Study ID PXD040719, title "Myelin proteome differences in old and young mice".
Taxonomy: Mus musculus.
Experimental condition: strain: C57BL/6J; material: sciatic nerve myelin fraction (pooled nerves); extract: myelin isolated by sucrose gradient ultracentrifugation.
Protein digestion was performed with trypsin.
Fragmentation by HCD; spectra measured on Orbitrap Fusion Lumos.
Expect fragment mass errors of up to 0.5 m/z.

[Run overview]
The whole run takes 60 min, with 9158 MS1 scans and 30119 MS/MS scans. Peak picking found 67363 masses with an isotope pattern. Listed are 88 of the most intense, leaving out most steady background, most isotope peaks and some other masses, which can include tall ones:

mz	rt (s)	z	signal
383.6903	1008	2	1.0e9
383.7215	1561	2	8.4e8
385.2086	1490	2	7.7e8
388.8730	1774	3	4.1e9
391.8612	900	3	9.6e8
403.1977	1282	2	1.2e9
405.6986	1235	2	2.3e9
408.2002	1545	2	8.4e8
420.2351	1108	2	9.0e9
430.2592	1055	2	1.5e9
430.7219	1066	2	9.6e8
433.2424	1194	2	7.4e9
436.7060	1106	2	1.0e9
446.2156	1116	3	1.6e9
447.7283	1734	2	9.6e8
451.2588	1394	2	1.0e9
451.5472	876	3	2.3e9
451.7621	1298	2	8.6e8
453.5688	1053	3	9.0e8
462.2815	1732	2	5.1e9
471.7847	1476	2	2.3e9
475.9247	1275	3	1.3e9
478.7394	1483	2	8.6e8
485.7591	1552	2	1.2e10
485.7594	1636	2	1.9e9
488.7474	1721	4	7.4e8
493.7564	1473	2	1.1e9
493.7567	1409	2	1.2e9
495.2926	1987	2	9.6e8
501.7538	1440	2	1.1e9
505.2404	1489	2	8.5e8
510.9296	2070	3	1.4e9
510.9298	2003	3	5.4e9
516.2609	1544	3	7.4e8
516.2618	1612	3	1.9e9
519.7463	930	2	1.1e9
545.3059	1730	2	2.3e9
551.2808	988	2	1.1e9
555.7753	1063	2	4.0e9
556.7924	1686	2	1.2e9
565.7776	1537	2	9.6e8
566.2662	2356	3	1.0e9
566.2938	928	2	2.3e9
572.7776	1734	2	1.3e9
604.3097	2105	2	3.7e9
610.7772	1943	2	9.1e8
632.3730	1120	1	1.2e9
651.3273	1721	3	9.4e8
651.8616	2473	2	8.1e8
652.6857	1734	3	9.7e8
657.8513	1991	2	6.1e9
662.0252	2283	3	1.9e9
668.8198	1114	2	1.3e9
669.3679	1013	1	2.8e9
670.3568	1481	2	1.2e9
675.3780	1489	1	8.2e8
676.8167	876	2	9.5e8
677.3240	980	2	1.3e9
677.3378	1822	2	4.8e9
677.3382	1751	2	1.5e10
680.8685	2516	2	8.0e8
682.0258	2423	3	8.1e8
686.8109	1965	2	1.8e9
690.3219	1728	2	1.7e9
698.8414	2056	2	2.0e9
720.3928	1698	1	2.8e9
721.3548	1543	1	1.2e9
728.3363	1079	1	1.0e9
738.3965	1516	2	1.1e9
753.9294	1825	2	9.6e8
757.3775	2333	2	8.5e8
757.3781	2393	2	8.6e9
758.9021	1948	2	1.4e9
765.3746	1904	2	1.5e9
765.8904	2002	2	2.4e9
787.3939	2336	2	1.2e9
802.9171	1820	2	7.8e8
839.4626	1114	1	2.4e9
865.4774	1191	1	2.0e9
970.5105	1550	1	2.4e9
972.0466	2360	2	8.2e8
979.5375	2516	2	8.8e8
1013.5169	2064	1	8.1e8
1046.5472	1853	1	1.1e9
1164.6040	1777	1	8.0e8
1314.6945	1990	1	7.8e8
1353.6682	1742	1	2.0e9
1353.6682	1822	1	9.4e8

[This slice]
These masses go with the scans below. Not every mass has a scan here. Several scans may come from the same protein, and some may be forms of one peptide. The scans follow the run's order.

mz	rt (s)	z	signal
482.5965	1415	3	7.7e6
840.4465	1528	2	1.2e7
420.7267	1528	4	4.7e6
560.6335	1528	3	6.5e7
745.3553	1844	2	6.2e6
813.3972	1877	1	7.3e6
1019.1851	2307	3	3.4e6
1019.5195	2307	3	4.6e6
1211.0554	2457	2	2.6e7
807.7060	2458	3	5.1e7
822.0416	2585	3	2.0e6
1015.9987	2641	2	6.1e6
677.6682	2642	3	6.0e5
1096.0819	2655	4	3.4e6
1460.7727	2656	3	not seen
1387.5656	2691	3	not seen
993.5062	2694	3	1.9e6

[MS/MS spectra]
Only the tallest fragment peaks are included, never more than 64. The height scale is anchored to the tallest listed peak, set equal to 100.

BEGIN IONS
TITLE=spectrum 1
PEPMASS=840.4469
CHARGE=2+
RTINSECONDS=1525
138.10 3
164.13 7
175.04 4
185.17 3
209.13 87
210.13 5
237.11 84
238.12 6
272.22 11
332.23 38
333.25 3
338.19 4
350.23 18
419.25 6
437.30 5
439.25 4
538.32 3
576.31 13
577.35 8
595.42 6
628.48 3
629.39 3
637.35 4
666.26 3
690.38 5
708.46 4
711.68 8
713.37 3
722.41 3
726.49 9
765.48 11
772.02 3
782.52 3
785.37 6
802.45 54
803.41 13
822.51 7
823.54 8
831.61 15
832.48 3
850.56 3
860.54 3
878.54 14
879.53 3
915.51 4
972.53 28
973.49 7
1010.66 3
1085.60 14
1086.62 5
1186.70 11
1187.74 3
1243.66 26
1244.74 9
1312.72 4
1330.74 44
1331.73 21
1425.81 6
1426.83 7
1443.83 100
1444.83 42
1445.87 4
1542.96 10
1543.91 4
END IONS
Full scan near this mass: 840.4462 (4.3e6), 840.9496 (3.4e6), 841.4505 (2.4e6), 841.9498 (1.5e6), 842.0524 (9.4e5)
Peak assignments:
175.04  y1 +R
338.19  y2 +Y
439.25  y3 +T
576.31  y4 +H
802.45  y6 +PE
915.51  y7 +I
972.53  y8 +G
1085.60  y9 +L
1186.70  y10 +T
1243.66  y11 +G
1330.74  y12 +S
1443.83  y13 +L
722.41  y13++
1542.96  y14 +V
772.02  y14++
237.11  b2 +HV
350.23  b3 +L
437.30  b4 +S
595.42  b6 +GT
708.46  b7 +L
765.48  b8 +G
878.54  b9 +I
785.37  y6-NH3
1312.72  y12-H2O
1425.81  y13-H2O
1426.83  y13-NH3
713.37  y13-H2O++
332.23  b3-H2O
419.25  b4-H2O
690.38  b7-H2O
860.54  b9-H2O
209.13  a2
850.56  a9
831.61  precursor-H2O++
803.41  y6 M+1
879.53  b9 M+1
973.49  y8 M+1
1187.74  y10 M+1
1244.74  y11 M+1
1331.73  y12 M+1
1444.83  y13 M+1
1543.91  y14 M+1
Rank 1: HVLSGTLGIPEHTYR
Posterior probability: 99%
Competing matches: none

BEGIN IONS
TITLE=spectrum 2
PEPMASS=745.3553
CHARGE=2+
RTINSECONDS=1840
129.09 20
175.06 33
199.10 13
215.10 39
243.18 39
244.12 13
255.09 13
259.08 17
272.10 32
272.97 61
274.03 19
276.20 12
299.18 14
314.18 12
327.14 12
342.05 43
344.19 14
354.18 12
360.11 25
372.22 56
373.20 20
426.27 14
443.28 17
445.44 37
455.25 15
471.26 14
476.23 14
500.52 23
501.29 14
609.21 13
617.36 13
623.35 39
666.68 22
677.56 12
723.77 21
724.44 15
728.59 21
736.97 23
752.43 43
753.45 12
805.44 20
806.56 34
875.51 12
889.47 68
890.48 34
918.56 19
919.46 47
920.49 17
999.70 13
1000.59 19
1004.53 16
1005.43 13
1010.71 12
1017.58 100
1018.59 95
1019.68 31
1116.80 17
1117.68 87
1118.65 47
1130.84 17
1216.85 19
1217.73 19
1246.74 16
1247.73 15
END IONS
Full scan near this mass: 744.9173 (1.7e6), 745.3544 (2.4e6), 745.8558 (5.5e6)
Peak assignments:
175.06  y1 +R
276.20  y2 +T
476.23  y4 +SL
623.35  y5 +F
752.43  y6 +E
889.47  y7 +H
445.44  y7++
1017.58  y8 +Q
272.97  b2 +[Carbamyl]-DN
360.11  b3 +S
259.08  y2-NH3
372.22  y3-NH3
255.09  b2-H2O
342.05  b3-H2O
455.25  b4-H2O
373.20  y3-NH3 M+1
753.45  y6 M+1
890.48  y7 M+1
Rank 1: [Carbamyl]-DNSIQHEFSLTR
Posterior probability: 75%
Competing matches: none

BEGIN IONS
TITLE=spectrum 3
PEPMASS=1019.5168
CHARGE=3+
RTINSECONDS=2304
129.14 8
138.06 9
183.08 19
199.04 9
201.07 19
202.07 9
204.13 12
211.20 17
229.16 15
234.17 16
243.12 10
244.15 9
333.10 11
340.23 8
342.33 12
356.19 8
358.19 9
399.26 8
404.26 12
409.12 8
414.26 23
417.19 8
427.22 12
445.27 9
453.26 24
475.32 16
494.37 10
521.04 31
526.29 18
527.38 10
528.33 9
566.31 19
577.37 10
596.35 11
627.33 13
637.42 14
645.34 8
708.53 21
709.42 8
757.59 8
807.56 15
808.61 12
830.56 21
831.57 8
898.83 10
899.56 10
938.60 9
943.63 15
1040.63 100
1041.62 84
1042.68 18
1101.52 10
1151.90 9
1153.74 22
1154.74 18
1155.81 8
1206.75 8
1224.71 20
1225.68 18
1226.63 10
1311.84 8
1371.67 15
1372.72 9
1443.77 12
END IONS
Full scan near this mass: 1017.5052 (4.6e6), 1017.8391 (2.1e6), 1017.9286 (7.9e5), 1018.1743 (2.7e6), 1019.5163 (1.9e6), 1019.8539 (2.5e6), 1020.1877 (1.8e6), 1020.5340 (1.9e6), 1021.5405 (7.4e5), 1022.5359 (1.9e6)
Peak assignments:
234.17  y2 +SK
404.26  y4 +AV
475.32  y5 +A
830.56  y8 +NQI
943.63  y9 +I
1040.63  y10 +P
521.04  y10++
1153.74  y11 +L
577.37  y11++
1224.71  y12 +A
1311.84  y13 +S
807.56  y16++ +SNT
229.16  b2 +EV
358.19  b3 +E
445.27  b4 +S
645.34  b6 +VT
1371.67  b12
129.14  y1-H2O
211.20  b2-H2O
340.23  b3-H2O
427.22  b4-H2O
526.29  b5-H2O
627.33  b6-H2O
201.07  a2
417.19  a4
831.57  y8 M+1
1041.62  y10 M+1
1154.74  y11 M+1
1225.68  y12 M+1
1372.72  b12 M+1
Rank 1: EVESVTPEHCIFASNTSALPINQIAAVSK as its M+1 isotope
Posterior probability: 45%
Competing matches: EVESVTPEHCIFASN[Deamidated]TSALPINQIAAVSK, probability 15%

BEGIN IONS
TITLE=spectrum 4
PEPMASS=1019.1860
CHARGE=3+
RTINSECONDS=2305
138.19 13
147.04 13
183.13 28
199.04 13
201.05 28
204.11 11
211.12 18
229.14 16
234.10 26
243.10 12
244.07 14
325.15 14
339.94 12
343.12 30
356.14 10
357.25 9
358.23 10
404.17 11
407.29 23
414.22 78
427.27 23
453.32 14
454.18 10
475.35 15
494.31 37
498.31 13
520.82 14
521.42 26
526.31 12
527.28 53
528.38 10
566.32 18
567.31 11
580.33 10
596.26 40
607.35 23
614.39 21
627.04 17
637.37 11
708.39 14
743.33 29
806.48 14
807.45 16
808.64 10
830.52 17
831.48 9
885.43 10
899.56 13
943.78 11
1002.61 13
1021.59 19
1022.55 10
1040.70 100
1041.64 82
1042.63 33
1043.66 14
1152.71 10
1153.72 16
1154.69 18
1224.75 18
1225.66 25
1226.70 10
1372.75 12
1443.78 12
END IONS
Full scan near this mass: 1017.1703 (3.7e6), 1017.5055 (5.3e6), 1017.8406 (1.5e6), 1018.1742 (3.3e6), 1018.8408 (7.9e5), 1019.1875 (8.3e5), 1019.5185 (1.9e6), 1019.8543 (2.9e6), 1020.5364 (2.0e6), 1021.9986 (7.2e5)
Peak assignments:
147.04  y1 +K
234.10  y2 +S
404.17  y4 +AV
475.35  y5 +A
830.52  y8 +NQI
1040.70  y10 +PI
520.82  y10++
1153.72  y11 +L
1224.75  y12 +A
807.45  y16++
229.14  b2 +EV
358.23  b3 +E
211.12  b2-H2O
427.27  b4-H2O
526.31  b5-H2O
1225.66  b23-H2O++
831.48  y8 M+1
1041.64  y10 M+1
Rank 1: EVESVTPEHCIFASNTSALPINQIAAVSK
Posterior probability: 90%
Competing matches: none

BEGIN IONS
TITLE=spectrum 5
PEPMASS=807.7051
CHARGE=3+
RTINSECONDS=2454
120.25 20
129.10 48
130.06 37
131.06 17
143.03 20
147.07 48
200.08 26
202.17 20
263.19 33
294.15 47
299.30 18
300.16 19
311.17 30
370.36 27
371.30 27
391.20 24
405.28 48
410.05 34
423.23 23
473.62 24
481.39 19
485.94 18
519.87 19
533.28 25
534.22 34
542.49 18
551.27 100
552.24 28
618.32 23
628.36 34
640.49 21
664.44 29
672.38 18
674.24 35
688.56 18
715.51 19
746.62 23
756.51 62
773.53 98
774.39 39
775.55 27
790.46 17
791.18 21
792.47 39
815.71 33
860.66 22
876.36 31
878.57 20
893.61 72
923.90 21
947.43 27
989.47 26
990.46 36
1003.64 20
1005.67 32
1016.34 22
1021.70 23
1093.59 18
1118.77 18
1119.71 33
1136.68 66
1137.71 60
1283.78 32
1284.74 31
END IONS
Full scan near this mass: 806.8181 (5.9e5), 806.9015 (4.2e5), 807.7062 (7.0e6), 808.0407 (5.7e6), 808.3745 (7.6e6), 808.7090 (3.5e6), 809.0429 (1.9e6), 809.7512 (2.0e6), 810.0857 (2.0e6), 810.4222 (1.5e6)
Peak assignments:
147.07  y1 +K
294.15  y2 +F
423.23  y3 +E
551.27  y4 +Q
664.44  y5 +I
792.47  y6 +Q
893.61  y7 +T
1021.70  y8 +Q
1136.68  y9 +D
1283.78  y10 +F
129.10  b2 +AG
200.08  b3 +A
674.24  b8
773.53  b9 +V
815.71  b16++
533.28  y4-H2O
1003.64  y8-H2O
311.17  b4-H2O
989.47  b11-H2O
120.25  imm(F)
552.24  y4 M+1
774.39  b9 M+1
1284.74  y10 M+1
Rank 1: AGAEGSSNVFSMFDQTQIQEFK
Posterior probability: 99%
Competing matches: none

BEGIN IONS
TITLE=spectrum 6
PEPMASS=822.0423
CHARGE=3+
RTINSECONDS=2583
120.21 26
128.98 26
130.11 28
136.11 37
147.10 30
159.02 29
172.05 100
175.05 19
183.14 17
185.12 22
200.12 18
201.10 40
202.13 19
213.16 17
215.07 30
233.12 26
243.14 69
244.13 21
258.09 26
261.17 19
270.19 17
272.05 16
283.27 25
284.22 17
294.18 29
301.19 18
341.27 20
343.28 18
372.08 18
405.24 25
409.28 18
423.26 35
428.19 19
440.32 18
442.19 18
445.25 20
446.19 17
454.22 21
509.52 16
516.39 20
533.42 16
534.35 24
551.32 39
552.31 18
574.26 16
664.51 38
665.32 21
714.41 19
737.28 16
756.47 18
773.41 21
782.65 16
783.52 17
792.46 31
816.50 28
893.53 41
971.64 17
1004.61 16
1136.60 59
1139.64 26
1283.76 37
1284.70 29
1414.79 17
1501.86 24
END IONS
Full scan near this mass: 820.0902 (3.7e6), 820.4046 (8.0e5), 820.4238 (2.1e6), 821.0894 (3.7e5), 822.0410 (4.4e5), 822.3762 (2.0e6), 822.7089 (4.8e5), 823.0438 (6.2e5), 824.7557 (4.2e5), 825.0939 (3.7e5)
Relative to scan 5, this peptide measures about 43.01 Da heavier. Recurring here: scan 5's y2, y3, y4, y5, y6, y7, y9 and y10. Shifted by that mass: scan 5's b2 to 172.05, b3 to 243.14.
Peak assignments:
147.10  y1 +K
294.18  y2 +F
423.26  y3 +E
551.32  y4 +Q
664.51  y5 +I
792.46  y6 +Q
893.53  y7 +T
1136.60  y9 +DQ
1283.76  y10 +F
1414.79  y11 +M
1501.86  y12 +S
172.05  b2 +[Carbamyl]-AG
243.14  b3 +A
372.08  b4 +E
130.11  y1-NH3
405.24  y3-H2O
534.35  y4-NH3
1004.61  y8-NH3
215.07  a3
120.21  imm(F)
552.31  y4 M+1
665.32  y5 M+1
1284.70  y10 M+1
Rank 1: [Carbamyl]-AGAEGSSNVFSMFDQTQIQEFK
Posterior probability: 85%
Competing matches: none

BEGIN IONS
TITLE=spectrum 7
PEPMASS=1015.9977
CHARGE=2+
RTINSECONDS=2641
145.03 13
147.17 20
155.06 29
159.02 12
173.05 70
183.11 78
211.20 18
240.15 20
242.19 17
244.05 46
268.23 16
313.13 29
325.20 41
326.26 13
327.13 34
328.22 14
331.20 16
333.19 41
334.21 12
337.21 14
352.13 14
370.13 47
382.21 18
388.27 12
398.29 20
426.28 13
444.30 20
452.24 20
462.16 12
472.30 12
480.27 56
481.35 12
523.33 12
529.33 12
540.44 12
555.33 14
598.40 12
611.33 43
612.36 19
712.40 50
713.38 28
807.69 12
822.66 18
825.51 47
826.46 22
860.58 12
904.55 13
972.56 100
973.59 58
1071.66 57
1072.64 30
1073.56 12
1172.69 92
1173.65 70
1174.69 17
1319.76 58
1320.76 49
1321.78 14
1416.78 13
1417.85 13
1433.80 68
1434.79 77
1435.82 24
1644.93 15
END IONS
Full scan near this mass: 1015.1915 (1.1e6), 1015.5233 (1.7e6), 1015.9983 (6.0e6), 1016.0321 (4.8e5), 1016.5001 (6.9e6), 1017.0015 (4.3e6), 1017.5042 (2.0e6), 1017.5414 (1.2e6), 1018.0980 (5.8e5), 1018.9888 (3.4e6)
Peak assignments:
147.17  y1 +K
333.19  y3 +GE
480.27  y4 +F
611.33  y5 +M
825.51  y7 +LT
972.56  y8 +F
1071.66  y9 +V
1172.69  y10 +T
1319.76  y11 +F
1433.80  y12 +N
822.66  y14++ +PI
173.05  b1 +[Carbamyl]-E
244.05  b2 +A
331.20  b3 +S
388.27  b4 +G
598.40  b6 +PI
1416.78  y12-NH3
313.13  b3-H2O
370.13  b4-H2O
145.03  a1
712.40  y6 or b7
481.35  y4 M+1
612.36  y5 M+1
826.46  y7 M+1
973.59  y8 M+1
1072.64  y9 M+1
1173.65  y10 M+1
1320.76  y11 M+1
1417.85  y12-NH3 M+1
Rank 1: [Carbamyl]-EASGPINFTVFLTMFGEK
Posterior probability: 85%
Competing matches: none

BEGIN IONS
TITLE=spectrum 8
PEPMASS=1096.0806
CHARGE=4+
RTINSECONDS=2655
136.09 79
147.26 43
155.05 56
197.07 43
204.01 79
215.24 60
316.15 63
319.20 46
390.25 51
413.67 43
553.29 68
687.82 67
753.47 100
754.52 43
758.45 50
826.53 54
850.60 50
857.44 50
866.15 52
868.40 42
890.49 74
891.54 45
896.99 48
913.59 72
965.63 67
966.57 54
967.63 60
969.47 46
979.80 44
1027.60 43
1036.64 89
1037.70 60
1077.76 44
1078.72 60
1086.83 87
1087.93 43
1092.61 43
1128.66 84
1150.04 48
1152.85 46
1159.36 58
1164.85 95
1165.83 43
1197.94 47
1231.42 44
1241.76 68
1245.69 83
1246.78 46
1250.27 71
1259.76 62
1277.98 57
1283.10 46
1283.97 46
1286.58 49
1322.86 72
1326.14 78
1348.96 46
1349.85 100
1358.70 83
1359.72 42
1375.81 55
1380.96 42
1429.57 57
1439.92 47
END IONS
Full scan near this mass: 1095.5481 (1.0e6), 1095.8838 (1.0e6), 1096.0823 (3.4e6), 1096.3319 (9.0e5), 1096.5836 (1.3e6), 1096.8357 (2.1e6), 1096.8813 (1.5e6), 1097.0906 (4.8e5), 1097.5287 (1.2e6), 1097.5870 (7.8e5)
Peak assignments:
826.53  y7
913.59  y8 +S
1027.60  y9 +N
1128.66  y10 +T
1241.76  y11 +L
1439.92  y13 +VV
890.49  b8
136.09  imm(Y)
891.54  b8 M+1
Rank 1: LAELNSYVPVTAYTGPLVEDFLSSFQVVVLTNSPLEAQLR as its M+1 isotope
Posterior probability: 85%
Competing matches: none

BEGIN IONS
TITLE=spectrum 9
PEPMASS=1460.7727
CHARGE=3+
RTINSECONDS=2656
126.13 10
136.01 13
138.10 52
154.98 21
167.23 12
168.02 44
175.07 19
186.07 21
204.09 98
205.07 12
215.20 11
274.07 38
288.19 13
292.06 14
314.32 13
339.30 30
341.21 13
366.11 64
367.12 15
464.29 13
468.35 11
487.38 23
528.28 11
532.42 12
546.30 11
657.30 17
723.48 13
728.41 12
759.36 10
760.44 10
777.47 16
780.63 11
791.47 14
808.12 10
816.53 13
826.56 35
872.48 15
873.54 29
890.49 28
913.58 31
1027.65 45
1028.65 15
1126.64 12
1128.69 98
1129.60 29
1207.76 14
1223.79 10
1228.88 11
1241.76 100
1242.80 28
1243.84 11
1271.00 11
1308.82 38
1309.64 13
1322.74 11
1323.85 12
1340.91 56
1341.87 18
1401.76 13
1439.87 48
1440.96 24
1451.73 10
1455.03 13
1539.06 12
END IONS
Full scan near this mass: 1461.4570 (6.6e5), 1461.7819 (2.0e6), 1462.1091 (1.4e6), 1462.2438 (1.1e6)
Peak assignments:
175.07  y1 +R
288.19  y2 +L
487.38  y4 +AQ
826.56  y7 +PLE
913.58  y8 +S
1027.65  y9 +N
1128.69  y10 +T
1241.76  y11 +L
1340.91  y12 +V
1439.87  y13 +V
1539.06  y14 +V
1401.76  y25++
314.32  b3 +LAE
791.47  b7
890.49  b8 +V
1223.79  y11-H2O
1323.85  y12-NH3
167.23  b2-H2O
872.48  b8-H2O
873.54  b8-NH3
1455.03  precursor-H2O+++
136.01  imm(Y)
1028.65  y9 M+1
1129.60  y10 M+1
1242.80  y11 M+1
1341.87  y12 M+1
1440.96  y13 M+1
Rank 1: LAELNSYVPVTAYTGPLVEDFLSSFQVVVLTNSPLEAQLR
Posterior probability: 90%
Competing matches: none

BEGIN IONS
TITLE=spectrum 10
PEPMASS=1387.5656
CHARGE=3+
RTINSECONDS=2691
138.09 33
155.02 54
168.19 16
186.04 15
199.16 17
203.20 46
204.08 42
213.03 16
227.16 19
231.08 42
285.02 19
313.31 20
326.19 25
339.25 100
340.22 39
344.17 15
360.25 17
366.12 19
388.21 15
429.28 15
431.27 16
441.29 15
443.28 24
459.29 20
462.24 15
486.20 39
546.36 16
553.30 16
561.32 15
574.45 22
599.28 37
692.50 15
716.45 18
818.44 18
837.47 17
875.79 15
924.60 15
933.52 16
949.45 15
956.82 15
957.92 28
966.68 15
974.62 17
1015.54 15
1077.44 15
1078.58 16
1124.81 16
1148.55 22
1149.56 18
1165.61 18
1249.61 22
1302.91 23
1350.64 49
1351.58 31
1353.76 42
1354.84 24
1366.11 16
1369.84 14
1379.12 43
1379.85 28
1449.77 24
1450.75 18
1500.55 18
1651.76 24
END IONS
Peak assignments:
561.32  y4
837.47  y6 +EF
974.62  y7 +H
1077.44  y8 +C
1148.55  y9 +A
1249.61  y10 +T
1350.64  y11 +T
1449.77  y12 +V
1651.76  y14 +AM
949.45  y16++ +FV
231.08  b2 +VM
360.25  b3 +E
574.45  b5 +TL
818.44  b7 +DE
933.52  b8 +D
443.28  b4-H2O
203.20  a2
546.36  a5
1149.56  y9 M+1
1351.58  y11 M+1
1450.75  y12 M+1
Rank 1: VMETLDEDGDGECDFQEFMAFVAMVTTACHEFFEHE as its M+1 isotope
Posterior probability: 90%
Competing matches: none

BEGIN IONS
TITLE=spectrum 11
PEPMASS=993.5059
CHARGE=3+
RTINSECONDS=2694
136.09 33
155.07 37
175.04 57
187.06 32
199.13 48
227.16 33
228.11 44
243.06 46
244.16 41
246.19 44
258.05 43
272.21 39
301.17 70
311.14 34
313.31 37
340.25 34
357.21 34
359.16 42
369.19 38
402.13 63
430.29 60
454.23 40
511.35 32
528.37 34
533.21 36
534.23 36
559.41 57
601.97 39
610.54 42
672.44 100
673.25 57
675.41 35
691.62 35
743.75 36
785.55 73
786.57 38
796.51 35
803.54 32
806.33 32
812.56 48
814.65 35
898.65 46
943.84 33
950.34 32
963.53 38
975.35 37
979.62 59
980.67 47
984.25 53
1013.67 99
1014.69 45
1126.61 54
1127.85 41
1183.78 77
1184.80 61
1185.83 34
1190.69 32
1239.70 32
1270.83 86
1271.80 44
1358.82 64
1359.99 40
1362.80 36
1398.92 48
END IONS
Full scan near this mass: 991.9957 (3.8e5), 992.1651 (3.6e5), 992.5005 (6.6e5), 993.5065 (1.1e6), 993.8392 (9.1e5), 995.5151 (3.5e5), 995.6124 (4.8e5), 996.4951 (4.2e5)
Peak assignments:
175.04  y1 +R
246.19  y2 +A
359.16  y3 +L
430.29  y4 +A
559.41  y5 +E
672.44  y6 +L
785.55  y7 +L
898.65  y8 +L
1013.67  y9 +D
1126.61  y10 +L
1183.78  y11 +G
1270.83  y12 +S
1398.92  y13 +Q
963.53  b9
673.25  y6 M+1
786.57  y7 M+1
1014.69  y9 M+1
1184.80  y11 M+1
1271.80  y12 M+1
Rank 1: LESSDGGWMVQFLEQSGLDLLLEALAR as its M+1 isotope
Posterior probability: 99%
Competing matches: none

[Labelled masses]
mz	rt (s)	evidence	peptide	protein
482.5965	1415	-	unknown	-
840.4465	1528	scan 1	HVLSGTLGIPEHTYR	Thy1
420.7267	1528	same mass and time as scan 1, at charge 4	HVLSGTLGIPEHTYR	Thy1
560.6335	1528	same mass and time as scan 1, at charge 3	HVLSGTLGIPEHTYR	Thy1
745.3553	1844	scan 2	[Carbamyl]-DNSIQHEFSLTR (uncertain)	Thy1, if the peptide is right
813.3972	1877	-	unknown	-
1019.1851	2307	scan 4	EVESVTPEHCIFASNTSALPINQIAAVSK	Hadha
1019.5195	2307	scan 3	EVESVTPEHCIFASNTSALPINQIAAVSK as its M+1 isotope (only a guess)	Hadha, if the peptide is right
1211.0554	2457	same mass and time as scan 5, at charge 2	AGAEGSSNVFSMFDQTQIQEFK	Myl11
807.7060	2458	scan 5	AGAEGSSNVFSMFDQTQIQEFK	Myl11
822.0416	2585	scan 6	[Carbamyl]-AGAEGSSNVFSMFDQTQIQEFK	Myl11
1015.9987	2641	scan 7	[Carbamyl]-EASGPINFTVFLTMFGEK	Myl11
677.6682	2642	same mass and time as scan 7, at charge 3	[Carbamyl]-EASGPINFTVFLTMFGEK	Myl11
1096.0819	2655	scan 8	LAELNSYVPVTAYTGPLVEDFLSSFQVVVLTNSPLEAQLR as its M+1 isotope	Uba1
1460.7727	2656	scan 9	LAELNSYVPVTAYTGPLVEDFLSSFQVVVLTNSPLEAQLR	Uba1
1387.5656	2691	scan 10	VMETLDEDGDGECDFQEFMAFVAMVTTACHEFFEHE as its M+1 isotope	S100b
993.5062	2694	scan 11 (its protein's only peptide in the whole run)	LESSDGGWMVQFLEQSGLDLLLEALAR as its M+1 isotope	Inf2 (rests on one peptide)

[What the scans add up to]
- Scans 5, 6 and 7: 2 peptides of Myosin regulatory light chain 11 (Myl11, P97457). These scans cover residues 10-31 and 73-90 of its 169 residues.